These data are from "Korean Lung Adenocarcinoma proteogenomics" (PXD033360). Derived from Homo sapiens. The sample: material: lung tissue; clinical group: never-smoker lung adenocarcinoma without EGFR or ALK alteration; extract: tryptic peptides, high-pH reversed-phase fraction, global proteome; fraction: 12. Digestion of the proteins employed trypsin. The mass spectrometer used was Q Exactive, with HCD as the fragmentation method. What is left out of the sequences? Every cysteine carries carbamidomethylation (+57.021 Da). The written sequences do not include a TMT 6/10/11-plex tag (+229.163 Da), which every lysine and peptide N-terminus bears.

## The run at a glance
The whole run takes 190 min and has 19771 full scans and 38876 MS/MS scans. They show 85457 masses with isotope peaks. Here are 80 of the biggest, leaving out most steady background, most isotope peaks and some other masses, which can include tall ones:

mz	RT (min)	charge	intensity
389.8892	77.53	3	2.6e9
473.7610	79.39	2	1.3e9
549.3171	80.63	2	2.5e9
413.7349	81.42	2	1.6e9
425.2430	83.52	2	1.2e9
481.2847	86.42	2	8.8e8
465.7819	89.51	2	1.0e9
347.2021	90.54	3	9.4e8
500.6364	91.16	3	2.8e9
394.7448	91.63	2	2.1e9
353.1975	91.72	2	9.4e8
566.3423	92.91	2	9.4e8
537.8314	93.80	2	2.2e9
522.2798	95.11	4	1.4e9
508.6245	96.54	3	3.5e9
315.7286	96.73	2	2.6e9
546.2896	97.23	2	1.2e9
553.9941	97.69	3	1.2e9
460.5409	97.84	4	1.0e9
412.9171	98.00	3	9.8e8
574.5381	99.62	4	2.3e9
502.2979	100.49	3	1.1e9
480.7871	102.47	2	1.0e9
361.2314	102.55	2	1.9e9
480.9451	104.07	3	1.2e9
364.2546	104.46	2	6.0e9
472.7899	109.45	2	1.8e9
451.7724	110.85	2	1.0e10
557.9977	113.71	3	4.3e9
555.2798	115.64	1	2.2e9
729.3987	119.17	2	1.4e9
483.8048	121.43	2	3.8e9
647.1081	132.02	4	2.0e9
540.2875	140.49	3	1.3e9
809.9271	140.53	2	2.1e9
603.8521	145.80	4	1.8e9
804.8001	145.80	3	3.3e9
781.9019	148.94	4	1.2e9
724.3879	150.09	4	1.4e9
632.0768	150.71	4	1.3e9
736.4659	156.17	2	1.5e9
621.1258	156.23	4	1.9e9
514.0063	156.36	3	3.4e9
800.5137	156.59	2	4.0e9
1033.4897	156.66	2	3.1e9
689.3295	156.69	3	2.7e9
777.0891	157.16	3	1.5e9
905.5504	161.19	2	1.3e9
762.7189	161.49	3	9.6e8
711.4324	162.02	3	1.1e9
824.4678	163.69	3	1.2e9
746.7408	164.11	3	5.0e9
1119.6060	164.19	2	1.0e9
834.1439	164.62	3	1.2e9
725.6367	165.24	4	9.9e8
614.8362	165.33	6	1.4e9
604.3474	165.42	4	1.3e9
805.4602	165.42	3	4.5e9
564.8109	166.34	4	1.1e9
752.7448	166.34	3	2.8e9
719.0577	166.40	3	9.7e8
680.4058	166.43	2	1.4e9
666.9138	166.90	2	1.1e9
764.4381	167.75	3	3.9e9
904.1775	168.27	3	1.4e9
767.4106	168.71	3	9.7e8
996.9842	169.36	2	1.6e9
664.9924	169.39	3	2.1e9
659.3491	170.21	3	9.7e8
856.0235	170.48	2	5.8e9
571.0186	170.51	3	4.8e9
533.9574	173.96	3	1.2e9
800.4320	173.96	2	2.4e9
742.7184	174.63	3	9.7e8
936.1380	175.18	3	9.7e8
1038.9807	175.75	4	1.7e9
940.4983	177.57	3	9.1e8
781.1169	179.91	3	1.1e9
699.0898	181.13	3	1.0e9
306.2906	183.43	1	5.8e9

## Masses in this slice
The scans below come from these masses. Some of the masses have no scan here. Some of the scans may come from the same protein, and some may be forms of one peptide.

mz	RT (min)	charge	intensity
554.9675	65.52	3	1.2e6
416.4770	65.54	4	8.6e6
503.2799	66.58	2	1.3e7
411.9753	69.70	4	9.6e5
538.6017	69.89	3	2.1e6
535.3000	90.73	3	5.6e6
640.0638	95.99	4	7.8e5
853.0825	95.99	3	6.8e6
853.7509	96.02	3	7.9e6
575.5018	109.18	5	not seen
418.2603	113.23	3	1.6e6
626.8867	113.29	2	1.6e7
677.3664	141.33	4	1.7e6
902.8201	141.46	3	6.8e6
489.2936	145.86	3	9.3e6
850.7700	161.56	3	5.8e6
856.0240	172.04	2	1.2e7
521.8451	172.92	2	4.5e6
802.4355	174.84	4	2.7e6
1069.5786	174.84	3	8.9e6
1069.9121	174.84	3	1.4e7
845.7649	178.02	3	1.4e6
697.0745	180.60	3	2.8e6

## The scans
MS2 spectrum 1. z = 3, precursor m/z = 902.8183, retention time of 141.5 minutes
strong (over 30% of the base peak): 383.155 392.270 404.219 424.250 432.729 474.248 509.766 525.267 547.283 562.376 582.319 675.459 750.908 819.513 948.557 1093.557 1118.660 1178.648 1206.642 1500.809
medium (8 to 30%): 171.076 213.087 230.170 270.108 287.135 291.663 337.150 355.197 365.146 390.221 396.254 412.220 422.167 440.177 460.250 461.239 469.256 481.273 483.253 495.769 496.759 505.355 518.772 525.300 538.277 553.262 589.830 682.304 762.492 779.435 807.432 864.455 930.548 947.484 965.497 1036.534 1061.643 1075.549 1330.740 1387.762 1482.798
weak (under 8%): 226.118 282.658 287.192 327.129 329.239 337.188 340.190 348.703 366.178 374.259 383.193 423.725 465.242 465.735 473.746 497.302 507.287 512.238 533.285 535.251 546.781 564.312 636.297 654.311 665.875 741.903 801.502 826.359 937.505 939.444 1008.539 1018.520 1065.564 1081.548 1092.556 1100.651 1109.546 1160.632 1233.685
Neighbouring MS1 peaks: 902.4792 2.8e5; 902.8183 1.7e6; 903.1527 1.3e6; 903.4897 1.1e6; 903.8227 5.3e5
Sequences that fit: no confident match

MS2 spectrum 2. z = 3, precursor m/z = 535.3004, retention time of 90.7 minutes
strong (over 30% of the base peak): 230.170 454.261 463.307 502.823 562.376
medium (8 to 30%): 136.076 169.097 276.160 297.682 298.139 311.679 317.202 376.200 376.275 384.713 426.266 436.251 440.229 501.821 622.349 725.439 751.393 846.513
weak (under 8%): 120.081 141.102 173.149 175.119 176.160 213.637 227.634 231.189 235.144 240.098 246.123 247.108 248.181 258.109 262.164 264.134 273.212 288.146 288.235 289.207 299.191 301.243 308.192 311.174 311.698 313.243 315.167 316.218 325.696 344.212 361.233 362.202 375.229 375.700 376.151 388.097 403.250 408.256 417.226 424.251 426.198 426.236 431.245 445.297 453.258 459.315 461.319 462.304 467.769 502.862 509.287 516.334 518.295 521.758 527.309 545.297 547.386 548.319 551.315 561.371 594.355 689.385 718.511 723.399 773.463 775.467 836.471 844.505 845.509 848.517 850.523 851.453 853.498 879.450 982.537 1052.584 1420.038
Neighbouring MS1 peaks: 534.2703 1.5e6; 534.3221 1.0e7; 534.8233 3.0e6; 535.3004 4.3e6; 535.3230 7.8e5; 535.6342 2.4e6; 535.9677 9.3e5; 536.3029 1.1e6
Sequences that fit: {"SHPAEQYVSK": 0.99}
Peak assignments:
136.076	imm(Y)
141.102	internal-PA-28
169.097	internal-PA
227.634	b2^2+
230.170	cleaved tag
240.098	internal-EQ-18
258.109	internal-EQ
276.160	b3^2+
289.207	a1
298.139	internal-PAE
311.679	b4^2+
317.202	b1
376.200	b5^2+
376.275	y1
426.198	internal-PAEQ
426.266	a2
436.251	b2-18
440.229	b6^2+
445.297	y2-18
454.261	b2
463.307	y2
521.758	b7^2+
551.315	b3
562.376	y3
594.355	a4
622.349	b4
723.399	a5
725.439	y4
751.393	b5
836.471	y5-17
851.453	a6
853.498	y5
879.450	b6
982.537	y6

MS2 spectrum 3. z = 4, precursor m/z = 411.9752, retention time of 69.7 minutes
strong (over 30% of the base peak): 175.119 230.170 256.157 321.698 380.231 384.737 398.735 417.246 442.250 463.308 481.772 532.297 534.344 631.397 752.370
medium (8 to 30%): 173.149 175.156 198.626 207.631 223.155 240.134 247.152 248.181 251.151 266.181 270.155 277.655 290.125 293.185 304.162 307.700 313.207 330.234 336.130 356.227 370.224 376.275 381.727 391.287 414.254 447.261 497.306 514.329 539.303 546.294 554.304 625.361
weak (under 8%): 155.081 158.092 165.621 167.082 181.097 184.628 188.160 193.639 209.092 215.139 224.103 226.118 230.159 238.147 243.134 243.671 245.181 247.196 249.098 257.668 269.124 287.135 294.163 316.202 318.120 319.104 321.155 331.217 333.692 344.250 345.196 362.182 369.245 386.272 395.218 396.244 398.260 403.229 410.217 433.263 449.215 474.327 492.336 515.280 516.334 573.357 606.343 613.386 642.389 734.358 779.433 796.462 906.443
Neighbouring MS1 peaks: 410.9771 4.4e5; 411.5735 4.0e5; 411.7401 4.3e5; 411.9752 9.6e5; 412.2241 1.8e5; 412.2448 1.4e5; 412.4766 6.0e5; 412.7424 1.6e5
Sequences that fit: {"RQQPGPS(-18.01)EHIER": 0.80, "RQQPGPSE(-18.01)HIER": 0.05}
Too few site-determining ions to place the modification firmly.
Peak assignments, taking the likeliest candidate:
158.092	y1-17
175.119	y1
193.639	b1^2+
224.103	internal-GPS(-18.01)
230.170	cleaved tag
257.668	b2^2+
277.655	y4^2+
287.135	y2-17
304.162	y2
318.120	internal-S(-18.01)EH-18
321.155	internal-PGPS(-18.01)
321.698	b3^2+
336.130	internal-S(-18.01)EH
370.224	b4^2+
386.272	b1
398.735	b5^2+
410.217	b9^3+
417.246	y3
447.261	b6^2+
449.215	internal-S(-18.01)EHI
481.772	b7^2+
497.306	b2-17
514.329	b2
546.294	b8^2+
554.304	y4
625.361	b3-17
642.389	b3
734.358	y6-18
752.370	y6
779.433	b5-17
796.462	b5
906.443	y8

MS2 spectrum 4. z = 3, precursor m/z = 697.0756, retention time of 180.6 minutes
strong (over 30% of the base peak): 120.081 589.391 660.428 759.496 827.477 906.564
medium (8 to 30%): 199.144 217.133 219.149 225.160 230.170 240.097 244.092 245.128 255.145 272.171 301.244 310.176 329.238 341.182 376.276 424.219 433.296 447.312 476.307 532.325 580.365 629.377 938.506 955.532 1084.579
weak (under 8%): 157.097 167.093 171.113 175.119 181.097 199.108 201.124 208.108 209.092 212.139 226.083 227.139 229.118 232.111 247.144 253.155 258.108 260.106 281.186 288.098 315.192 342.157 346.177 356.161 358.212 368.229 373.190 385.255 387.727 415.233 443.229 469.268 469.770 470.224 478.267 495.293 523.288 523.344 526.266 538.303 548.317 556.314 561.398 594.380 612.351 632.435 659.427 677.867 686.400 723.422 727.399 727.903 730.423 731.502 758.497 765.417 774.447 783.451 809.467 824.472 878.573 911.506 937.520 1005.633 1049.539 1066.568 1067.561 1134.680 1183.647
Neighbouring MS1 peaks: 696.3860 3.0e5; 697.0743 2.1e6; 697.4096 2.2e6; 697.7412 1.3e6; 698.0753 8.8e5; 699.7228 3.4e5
Sequences that fit: {"VFLAVFVEQPTPFLPR": 0.99}
Peak assignments:
120.081	imm(F)
171.113	internal-AV
175.119	y1
181.097	internal-PT-18
199.108	internal-PT
201.124	internal-VE-28
217.133	internal-PF-28
219.149	internal-VF-28
229.118	internal-VE
230.170	cleaved tag
240.097	internal-EQ-18
245.128	internal-PF
247.144	internal-VF
255.145	y2-17
258.108	internal-EQ
272.171	y2
301.244	a1
315.192	y5^2+
329.238	b1
346.177	internal-TPF
358.212	internal-PFL
368.229	y3-17
385.255	y3
424.219	internal-QPTP
443.229	internal-PTPF
469.268	y8-18^2+
469.770	y8-18^2+ M+1
476.307	b2
478.267	y8^2+
532.325	y4
556.314	internal-PTPFL
561.398	a3
589.391	b3
612.351	y5-17
629.377	y5
632.435	a4
660.428	b4
730.423	y6
731.502	a5
759.496	b5
809.467	y7-18
827.477	y7
878.573	a6
906.564	b6
937.520	y8-18
938.506	y8-17
955.532	y8
1005.633	b7
1066.568	y9-18
1067.561	y9-17
1084.579	y9
1134.680	b8
1183.647	y10

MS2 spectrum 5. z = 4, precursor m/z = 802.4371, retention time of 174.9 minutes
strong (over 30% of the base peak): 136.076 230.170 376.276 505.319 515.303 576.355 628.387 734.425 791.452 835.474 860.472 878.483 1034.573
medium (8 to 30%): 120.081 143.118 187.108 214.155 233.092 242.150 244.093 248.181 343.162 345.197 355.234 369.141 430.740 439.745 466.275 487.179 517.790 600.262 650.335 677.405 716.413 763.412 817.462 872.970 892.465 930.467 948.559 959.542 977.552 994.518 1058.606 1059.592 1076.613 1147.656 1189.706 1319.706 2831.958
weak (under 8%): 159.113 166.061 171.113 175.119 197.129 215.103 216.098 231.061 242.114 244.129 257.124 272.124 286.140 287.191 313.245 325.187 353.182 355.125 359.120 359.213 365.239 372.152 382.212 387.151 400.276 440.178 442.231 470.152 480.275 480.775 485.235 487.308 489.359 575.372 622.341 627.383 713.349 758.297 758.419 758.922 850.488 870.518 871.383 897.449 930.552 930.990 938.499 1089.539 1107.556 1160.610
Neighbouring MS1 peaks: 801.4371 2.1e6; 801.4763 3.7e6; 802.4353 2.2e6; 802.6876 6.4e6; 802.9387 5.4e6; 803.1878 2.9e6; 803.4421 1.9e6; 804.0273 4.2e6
Sequences that fit: {"GIDIYSVGIGDVDDQQLIQITGTAEK": 0.99}
Peak assignments:
136.076	imm(Y)
143.118	internal-GI-28
159.113	internal-SV-28
171.113	internal-GI
187.108	internal-SV
214.155	internal-QL-28
215.103	internal-DV
216.098	internal-DQ-28
230.170	cleaved tag
231.061	internal-DD
242.150	internal-QL
244.093	internal-DQ
244.129	internal-SVG
257.124	internal-QQ
272.124	internal-GDV
286.140	internal-IGD
287.191	b1
343.162	internal-GIGD
355.234	internal-QLI
359.120	internal-DDQ
372.152	internal-DQQ
376.276	y1
387.151	internal-GDVD
400.276	b2
485.235	internal-DQQL
487.179	internal-DDQQ
487.308	a3
505.319	y2
515.303	b3
576.355	y3
628.387	b4
677.405	y4
716.413	y5-18
734.425	y5
791.452	b5
817.462	y6-18
835.474	y6
850.488	a6
860.472	b6-18
878.483	b6
930.552	y7-18
948.559	y7
959.542	b7-18
977.552	b7
1034.573	b8
1058.606	y8-18
1059.592	y8-17
1076.613	y8
1147.656	b9
1189.706	y9
1319.706	b11

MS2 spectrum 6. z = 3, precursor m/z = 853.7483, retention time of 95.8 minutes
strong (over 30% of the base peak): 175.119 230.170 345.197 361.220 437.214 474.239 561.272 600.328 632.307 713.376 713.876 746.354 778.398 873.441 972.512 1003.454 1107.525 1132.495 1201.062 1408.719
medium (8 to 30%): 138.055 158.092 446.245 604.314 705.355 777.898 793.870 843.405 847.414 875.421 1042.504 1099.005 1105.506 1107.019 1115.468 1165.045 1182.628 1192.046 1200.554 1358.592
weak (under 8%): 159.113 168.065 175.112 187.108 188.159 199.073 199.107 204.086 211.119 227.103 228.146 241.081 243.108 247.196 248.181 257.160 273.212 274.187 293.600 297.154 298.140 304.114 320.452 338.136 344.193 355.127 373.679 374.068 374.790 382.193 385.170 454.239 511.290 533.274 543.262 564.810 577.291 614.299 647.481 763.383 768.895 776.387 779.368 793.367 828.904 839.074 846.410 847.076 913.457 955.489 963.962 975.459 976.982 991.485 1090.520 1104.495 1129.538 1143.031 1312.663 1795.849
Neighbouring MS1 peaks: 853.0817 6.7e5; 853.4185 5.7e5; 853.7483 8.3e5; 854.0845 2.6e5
Sequences that fit: {"DESANQEEPEARVPAQSESVR at M+2": 0.99}
Peak assignments:
158.092	y1-17
159.113	internal-SV-28
175.119	y1
187.108	internal-SV
199.107	internal-EP-28
227.103	internal-EP
228.146	internal-AR
230.170	cleaved tag
243.108	internal-NQ
257.160	y2-17
274.187	y2
297.154	internal-PAQ
298.140	internal-PEA
304.114	internal-SES
344.193	y3-17
345.197	b1
361.220	y3
446.245	a2
454.239	internal-PEAR
474.239	b2
533.274	a3
543.262	b3-18
561.272	b3
564.810	y10^2+
577.291	y5
600.328	y11^2+
604.314	a4
614.299	b4-18
632.307	b4
705.355	y6
713.376	y13^2+
713.876	y13^2+ M+1
746.354	b5
768.895	y14-18^2+
776.387	y7
777.898	y14^2+
778.398	y14^2+ M+1
793.367	b12^2+
793.870	b12^2+ M+1
847.076	parent-18^3+
847.414	parent-17^3+
873.441	y8
955.489	y9-17
972.512	y9
975.459	a7
1003.454	b7
1042.504	y19^2+
1099.005	b18^2+
1104.495	a8
1105.506	a8 M+1
1107.019	y20^2+
1107.525	y20^2+ M+1
1115.468	b8-17
1132.495	b8
1182.628	y11-17
1358.592	b10
1408.719	y13-17

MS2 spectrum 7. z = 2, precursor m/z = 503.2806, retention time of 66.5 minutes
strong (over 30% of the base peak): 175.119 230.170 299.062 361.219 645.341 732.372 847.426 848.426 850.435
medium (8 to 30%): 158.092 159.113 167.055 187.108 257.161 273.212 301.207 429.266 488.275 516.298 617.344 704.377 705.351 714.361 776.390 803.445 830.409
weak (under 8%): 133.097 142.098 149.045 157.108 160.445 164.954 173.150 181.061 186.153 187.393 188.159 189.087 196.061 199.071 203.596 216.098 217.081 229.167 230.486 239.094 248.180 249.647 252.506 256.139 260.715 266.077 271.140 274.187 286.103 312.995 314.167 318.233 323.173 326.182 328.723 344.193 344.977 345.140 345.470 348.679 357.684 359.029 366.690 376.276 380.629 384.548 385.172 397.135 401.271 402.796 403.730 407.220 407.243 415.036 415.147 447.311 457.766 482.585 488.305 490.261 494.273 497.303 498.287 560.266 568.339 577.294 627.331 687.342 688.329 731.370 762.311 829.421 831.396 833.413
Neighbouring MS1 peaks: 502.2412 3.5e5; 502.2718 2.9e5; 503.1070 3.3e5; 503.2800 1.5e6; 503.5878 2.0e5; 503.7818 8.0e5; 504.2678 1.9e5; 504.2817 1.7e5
Sequences that fit: {"AQSESVR": 0.99}
Peak assignments:
157.108	y1-18
158.092	y1-17
159.113	internal-SV-28
175.119	y1
187.108	internal-SV
189.087	internal-SE-28
199.071	internal-SE-18
216.098	internal-QS
217.081	internal-SE
230.170	cleaved tag
257.161	y2-17
273.212	a1
274.187	y2
301.207	b1
344.193	y3-17
345.140	internal-QSE
361.219	y3
401.271	a2
429.266	b2
488.305	a3
490.261	y4
494.273	parent-18^2+
498.287	b3-18
516.298	b3
560.266	y5-17
577.294	y5
617.344	a4
627.331	b4-18
645.341	b4
687.342	y6-18
688.329	y6-17
704.377	a5
705.351	y6
714.361	b5-18
732.372	b5

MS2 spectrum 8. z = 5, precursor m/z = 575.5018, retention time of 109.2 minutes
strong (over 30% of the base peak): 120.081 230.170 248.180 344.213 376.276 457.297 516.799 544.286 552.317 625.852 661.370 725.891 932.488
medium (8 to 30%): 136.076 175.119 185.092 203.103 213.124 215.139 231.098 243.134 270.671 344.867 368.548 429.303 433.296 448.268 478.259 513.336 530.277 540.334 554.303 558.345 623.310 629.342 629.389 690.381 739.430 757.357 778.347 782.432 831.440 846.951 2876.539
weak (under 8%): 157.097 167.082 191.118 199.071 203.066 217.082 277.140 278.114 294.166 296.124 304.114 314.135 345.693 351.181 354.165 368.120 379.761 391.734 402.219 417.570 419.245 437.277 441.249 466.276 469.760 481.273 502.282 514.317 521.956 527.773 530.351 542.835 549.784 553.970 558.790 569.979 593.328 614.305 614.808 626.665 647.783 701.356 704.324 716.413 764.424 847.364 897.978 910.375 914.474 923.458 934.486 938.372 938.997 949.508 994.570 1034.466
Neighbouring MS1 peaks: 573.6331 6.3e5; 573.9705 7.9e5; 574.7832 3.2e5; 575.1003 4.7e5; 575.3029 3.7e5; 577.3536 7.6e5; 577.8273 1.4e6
Sequences that fit: {"NLTASDM(+15.99)TTELEAFAHRPEHK at M+1": 0.95}
Peak assignments:
120.081	imm(F)
185.092	internal-TT-18
203.066	internal-SD
203.103	internal-TT
215.139	internal-LT
230.170	cleaved tag
231.098	internal-TE
243.134	internal-EL
294.166	internal-HR
344.213	b1
344.867	y6^3+
368.548	y7^3+
376.276	y1
417.570	y8^3+
429.303	a2
441.249	y9^3+
448.268	y5^2+
457.297	b2
513.336	y2
516.799	y6^2+
521.956	y11^3+
530.351	a3
540.334	b3-18
552.317	y7^2+
558.345	b3
625.852	y8^2+
661.370	y9^2+
716.413	b5
725.891	y10^2+
739.430	y4
782.432	y11^2+
831.440	b6
846.951	y12^2+
914.474	b7-64
938.997	y14-18^2+

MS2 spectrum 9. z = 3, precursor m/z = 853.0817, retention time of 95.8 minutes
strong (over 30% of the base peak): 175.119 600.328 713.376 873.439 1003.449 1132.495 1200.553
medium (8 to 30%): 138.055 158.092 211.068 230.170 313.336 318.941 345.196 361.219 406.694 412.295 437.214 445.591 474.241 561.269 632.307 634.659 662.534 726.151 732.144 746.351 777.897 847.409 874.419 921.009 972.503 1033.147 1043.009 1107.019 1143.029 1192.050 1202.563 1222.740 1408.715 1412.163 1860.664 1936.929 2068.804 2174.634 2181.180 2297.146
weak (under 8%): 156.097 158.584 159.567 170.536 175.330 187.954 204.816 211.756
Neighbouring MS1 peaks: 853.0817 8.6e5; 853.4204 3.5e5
Sequences that fit: {"DESANQEEPEARVPAQSESVR": 0.99}
Peak assignments:
158.092	y1-17
175.119	y1
230.170	cleaved tag
345.196	b1
361.219	y3
474.241	b2
561.269	b3
600.328	y11^2+
632.307	b4
713.376	y13^2+
746.351	b5
777.897	y14^2+
847.409	parent-17^3+
873.439	y8
874.419	b6
972.503	y9
1003.449	b7
1107.019	y20^2+
1132.495	b8
1192.050	b20^2+
1408.715	y13-17

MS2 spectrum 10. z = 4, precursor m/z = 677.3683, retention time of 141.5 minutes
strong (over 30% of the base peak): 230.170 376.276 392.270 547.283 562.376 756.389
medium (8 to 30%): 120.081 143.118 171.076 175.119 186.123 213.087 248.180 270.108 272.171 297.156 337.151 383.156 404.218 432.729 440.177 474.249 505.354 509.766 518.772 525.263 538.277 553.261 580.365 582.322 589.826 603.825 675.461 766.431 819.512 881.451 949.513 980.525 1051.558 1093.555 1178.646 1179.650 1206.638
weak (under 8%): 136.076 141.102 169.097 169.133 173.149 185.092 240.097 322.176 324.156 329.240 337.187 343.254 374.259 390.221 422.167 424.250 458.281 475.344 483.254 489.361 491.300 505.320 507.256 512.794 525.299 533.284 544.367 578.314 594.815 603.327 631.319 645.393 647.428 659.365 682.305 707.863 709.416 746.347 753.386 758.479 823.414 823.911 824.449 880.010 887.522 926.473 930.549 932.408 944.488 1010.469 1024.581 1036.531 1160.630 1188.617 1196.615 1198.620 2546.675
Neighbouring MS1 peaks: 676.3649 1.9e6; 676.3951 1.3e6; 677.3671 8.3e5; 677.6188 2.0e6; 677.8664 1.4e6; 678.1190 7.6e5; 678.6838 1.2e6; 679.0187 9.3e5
Sequences that fit: no reliable match

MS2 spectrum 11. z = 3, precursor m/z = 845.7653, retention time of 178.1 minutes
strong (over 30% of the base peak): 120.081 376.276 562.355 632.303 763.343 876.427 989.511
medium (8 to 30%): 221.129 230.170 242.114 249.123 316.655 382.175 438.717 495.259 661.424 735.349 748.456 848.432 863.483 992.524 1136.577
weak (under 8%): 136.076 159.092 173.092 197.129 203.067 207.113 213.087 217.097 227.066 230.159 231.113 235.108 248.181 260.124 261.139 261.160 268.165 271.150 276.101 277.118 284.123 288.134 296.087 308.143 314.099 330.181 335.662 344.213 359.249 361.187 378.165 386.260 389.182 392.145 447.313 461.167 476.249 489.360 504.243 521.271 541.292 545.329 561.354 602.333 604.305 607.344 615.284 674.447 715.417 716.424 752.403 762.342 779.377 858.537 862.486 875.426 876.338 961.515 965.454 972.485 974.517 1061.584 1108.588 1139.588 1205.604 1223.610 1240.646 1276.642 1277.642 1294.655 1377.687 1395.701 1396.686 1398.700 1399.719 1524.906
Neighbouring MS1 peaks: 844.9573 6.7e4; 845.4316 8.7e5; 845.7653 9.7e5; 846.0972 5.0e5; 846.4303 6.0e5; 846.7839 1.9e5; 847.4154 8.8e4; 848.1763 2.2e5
Sequences that fit: {"NCQMLLFSATFEDSVWK at M+1": 0.99}
Peak assignments:
120.081	imm(F)
159.092	imm(W)
173.092	internal-AT
203.067	internal-DS
207.113	internal-FS-28
217.097	internal-FS-18
221.129	internal-TF-28
230.170	cleaved tag
231.113	internal-TF-18
235.108	internal-FS
242.114	internal-SAT-18
249.123	internal-TF
260.124	internal-SAT
261.160	internal-LF
277.118	internal-FE
344.213	b1
359.249	y1-17
376.276	y1
378.165	internal-TFE
392.145	internal-FED
476.249	a2
504.243	b2
545.329	y2-17
562.355	y2
604.305	a3
632.303	b3
661.424	y3
735.349	a4
748.456	y4
763.343	b4
848.432	a5
863.483	y5
876.427	b5
961.515	a6
972.485	b6-17
974.517	y6-18
989.511	b6
992.524	y6
1108.588	a7
1136.577	b7
1139.588	y7
1205.604	b8-18
1223.610	b8
1240.646	y8
1276.642	b9-18
1277.642	b9-18 M+1
1294.655	b9
1377.687	b10-18
1395.701	b10
1398.700	y10

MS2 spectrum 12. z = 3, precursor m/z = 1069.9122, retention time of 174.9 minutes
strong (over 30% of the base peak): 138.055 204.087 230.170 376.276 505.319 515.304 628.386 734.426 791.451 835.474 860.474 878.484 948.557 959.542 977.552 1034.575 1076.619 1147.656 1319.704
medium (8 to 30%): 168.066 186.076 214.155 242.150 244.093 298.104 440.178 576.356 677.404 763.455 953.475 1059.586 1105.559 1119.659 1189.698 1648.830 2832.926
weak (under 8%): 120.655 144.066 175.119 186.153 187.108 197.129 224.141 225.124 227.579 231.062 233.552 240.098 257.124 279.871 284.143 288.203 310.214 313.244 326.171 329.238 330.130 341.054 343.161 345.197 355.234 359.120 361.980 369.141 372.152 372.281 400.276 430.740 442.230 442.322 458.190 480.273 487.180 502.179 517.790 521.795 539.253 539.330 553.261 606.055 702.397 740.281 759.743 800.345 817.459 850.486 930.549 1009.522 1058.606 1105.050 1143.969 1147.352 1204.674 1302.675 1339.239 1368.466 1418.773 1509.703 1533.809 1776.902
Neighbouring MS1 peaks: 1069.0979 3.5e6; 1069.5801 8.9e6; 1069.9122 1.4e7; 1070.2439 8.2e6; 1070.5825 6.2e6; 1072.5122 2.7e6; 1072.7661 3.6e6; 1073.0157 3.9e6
Sequences that fit: {"GIDIYSVGIGDVDDQQLIQITGTAEK at M+1": 0.98}
Peak assignments:
187.108	internal-SV
214.155	internal-QL-28
230.170	cleaved tag
231.062	internal-DD
242.150	internal-QL
244.093	internal-DQ
257.124	internal-QQ
330.130	internal-DVD
343.161	internal-GIGD
355.234	internal-QLI
359.120	internal-DDQ
372.152	internal-DQQ
372.281	a2
376.276	y1
400.276	b2
458.190	internal-VDDQ
487.180	internal-DDQQ
505.319	y2
515.304	b3
576.356	y3
628.386	b4
677.404	y4
734.426	y5
763.455	a5
791.451	b5
817.459	y6-18
835.474	y6
850.486	a6
860.474	b6-18
878.484	b6
930.549	y7-18
948.557	y7
959.542	b7-18
977.552	b7
1034.575	b8
1058.606	y8-18
1059.586	y8-17
1076.619	y8
1119.659	a9
1147.656	b9
1189.698	y9
1204.674	b10
1319.704	b11
1418.773	b12
1533.809	b13
1648.830	b14
1776.902	b15

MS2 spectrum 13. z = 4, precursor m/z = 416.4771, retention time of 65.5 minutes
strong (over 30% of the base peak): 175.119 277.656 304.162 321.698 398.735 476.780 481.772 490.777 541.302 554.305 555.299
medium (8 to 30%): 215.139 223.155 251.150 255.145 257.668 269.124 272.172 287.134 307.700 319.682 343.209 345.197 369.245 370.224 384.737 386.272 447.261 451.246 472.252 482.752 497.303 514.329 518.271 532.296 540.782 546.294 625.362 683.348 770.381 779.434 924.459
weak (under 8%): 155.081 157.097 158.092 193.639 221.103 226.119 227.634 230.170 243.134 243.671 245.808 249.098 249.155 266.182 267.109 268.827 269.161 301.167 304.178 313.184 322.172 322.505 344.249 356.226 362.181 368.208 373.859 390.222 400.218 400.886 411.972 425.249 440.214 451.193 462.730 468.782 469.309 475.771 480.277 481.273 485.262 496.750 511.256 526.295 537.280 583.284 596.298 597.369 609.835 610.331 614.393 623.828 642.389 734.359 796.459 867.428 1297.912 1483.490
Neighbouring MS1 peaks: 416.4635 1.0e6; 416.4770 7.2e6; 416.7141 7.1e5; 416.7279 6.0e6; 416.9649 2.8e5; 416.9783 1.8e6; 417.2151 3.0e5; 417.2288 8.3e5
Sequences that fit: {"RQQPGPSEHIER": 0.99}
Peak assignments:
155.081	internal-PG
158.092	y1-17
175.119	y1
193.639	b1^2+
215.139	internal-IE-28
223.155	internal-HI-28
226.119	internal-QP
230.170	cleaved tag
243.134	internal-IE
249.098	internal-EH-18
249.155	b2-17^2+
251.150	internal-HI
257.668	b2^2+
267.109	internal-EH
277.656	y4^2+
287.134	y2-17
304.162	y2
313.184	b3-17^2+
321.698	b3^2+
370.224	b4^2+
386.272	b1
390.222	b5-17^2+
398.735	b5^2+
400.218	y3-17
411.972	parent-18^4+
447.261	b6^2+
451.193	internal-PSEH
462.730	y8^2+
481.772	b7-18^2+
490.777	b7^2+
497.303	b2-17
511.256	y9^2+
514.329	b2
537.280	y4-17
546.294	b8-18^2+
554.305	y4
555.299	b8^2+
614.393	a3
623.828	b9^2+
625.362	b3-17
642.389	b3
683.348	y5
770.381	y6
779.434	b5-17
796.459	b5
867.428	y7
924.459	y8

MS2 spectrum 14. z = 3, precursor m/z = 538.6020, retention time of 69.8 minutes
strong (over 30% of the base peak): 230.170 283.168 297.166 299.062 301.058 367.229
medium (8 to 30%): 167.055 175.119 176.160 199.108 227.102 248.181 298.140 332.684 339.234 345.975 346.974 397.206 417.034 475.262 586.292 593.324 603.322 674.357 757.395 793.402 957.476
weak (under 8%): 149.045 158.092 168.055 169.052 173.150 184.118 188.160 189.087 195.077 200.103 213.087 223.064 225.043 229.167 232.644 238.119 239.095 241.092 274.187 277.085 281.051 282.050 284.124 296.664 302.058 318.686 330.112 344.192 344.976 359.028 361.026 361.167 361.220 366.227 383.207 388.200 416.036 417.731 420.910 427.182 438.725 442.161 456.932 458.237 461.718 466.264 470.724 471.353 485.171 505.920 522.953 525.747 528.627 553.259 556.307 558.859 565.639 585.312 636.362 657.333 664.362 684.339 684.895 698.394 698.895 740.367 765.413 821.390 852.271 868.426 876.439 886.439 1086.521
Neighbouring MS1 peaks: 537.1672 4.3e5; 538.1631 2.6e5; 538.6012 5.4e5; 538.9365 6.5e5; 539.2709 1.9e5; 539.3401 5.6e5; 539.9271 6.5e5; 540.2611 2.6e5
Sequences that fit: {"HPEAEM(+15.99)AQNSVR": 0.99}
Peak assignments:
158.092	y1-17
175.119	y1
184.118	b1^2+
199.108	internal-PE-28
200.103	internal-AQ
227.102	internal-PE
230.170	cleaved tag
232.644	b2^2+
274.187	y2
277.085	internal-EM(+15.99)
297.166	b3^2+
298.140	internal-PEA
332.684	b4^2+
339.234	a1
344.192	y3-17
361.220	y3
367.229	b1
388.200	b5-18^2+
397.206	b5^2+
427.182	internal-PEAE
458.237	y4-17
461.718	b6-18^2+
470.724	b6^2+
475.262	y4
585.312	y5-18
586.292	y5-17
593.324	b3
603.322	y5
636.362	a4
657.333	y6-17
664.362	b4
674.357	y6
757.395	y7-64
765.413	a5
793.402	b5
821.390	y7
876.439	b6-64
886.439	y8-64
957.476	y9-64
1086.521	y10-64

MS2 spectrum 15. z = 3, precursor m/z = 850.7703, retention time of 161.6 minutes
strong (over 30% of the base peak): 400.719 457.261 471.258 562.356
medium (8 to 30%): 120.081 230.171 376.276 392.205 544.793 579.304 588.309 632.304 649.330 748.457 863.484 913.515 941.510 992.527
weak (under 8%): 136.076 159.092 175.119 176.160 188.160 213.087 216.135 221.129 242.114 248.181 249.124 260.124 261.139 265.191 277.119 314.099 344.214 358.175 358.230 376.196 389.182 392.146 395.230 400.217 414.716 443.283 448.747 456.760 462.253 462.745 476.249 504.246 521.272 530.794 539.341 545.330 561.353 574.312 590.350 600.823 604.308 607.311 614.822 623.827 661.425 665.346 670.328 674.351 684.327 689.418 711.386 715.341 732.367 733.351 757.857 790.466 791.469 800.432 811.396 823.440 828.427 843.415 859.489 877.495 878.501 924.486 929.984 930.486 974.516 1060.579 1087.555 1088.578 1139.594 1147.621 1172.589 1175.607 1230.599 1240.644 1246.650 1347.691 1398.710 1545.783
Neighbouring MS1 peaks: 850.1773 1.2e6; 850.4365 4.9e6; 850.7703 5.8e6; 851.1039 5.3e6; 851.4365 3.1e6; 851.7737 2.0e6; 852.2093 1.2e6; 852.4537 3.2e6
Sequences that fit: {"NCQM(+15.99)LLFSATFEDSVWK": 0.90}
Peak assignments:
120.081	imm(F)
159.092	imm(W)
230.171	cleaved tag
242.114	internal-SAT-18
260.124	internal-SAT
344.214	b1
376.276	y1
392.146	internal-FED
476.249	a2
504.246	b2
545.330	y2-17
562.356	y2
604.308	a3
632.304	b3
661.425	y3
715.341	b4-64
748.457	y4
828.427	b5-64
863.484	y5
941.510	b6-64
974.516	y6-18
992.527	y6
1088.578	b7-64
1139.594	y7
1175.607	b8-64
1240.644	y8
1246.650	b9-64
1347.691	b10-64
1398.710	y10
1545.783	y11

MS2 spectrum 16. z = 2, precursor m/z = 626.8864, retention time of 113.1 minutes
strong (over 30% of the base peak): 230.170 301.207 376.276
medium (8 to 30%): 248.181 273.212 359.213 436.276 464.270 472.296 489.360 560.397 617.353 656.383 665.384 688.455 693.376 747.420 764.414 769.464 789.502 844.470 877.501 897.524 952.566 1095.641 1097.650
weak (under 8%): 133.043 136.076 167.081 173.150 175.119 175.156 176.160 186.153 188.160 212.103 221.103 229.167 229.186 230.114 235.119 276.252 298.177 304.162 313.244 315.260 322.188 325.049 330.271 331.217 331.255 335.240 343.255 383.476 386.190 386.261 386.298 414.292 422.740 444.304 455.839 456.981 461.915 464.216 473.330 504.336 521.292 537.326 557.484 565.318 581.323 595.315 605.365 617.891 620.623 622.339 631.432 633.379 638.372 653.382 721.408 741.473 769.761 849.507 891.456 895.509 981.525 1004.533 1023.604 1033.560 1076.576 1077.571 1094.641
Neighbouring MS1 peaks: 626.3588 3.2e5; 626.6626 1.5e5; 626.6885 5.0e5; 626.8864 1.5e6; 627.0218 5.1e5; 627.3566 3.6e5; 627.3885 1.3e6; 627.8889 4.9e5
Sequences that fit: {"AYTGAAIK": 0.99}
Peak assignments:
136.076	imm(Y)
212.103	internal-TGA-18
230.114	internal-TGA
230.170	cleaved tag
273.212	a1
301.207	b1
376.276	y1
436.276	a2
464.270	b2
489.360	y2
537.326	a3
560.397	y3
565.318	b3
622.339	b4
631.432	y4
665.384	a5
688.455	y5
693.376	b5
764.414	b6
789.502	y6
849.507	a7
877.501	b7
952.566	y7

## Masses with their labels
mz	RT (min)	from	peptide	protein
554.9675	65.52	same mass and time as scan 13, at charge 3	RQQPGPSEHIER	VASP
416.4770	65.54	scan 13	RQQPGPSEHIER	VASP
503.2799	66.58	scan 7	AQSESVR	VASP
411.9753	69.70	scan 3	RQQPGPS(-18.01)EHIER (site uncertain)	VASP
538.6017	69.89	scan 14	HPEAEM(+15.99)AQNSVR	JUP
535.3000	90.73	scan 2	SHPAEQYVSK	COL6A6
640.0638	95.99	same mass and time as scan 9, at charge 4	DESANQEEPEARVPAQSESVR	VASP
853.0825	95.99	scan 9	DESANQEEPEARVPAQSESVR	VASP
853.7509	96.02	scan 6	DESANQEEPEARVPAQSESVR at M+2	VASP
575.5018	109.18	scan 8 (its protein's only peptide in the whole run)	NLTASDM(+15.99)TTELEAFAHRPEHK at M+1	CASP1 (rests on one peptide)
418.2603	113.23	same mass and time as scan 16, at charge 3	AYTGAAIK	COL6A6
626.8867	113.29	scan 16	AYTGAAIK	COL6A6
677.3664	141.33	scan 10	unknown	-
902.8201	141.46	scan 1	unknown	-
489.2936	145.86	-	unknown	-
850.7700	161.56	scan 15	NCQM(+15.99)LLFSATFEDSVWK	DDX19A (or a close relative)
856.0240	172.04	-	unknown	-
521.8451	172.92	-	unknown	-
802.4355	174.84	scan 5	GIDIYSVGIGDVDDQQLIQITGTAEK	COL6A6
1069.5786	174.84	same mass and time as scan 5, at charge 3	GIDIYSVGIGDVDDQQLIQITGTAEK	COL6A6
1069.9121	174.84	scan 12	GIDIYSVGIGDVDDQQLIQITGTAEK at M+1	COL6A6
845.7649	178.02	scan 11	NCQMLLFSATFEDSVWK at M+1	DDX19A (or a close relative)
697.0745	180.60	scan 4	VFLAVFVEQPTPFLPR	PLOD3

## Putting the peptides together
- Scans 2, 5, 12 and 16: 3 peptides of Collagen alpha-6(VI) chain (COL6A6, A6NMZ7). These scans cover residues 306-313, 380-389 and 1129-1154 of its 2263 residues.
- Scans 3, 6, 7, 9 and 13: 3 peptides of Vasodilator-stimulated phosphoprotein (VASP, P50552). These scans cover residues 143-154 and 287-307 of its 380 residues.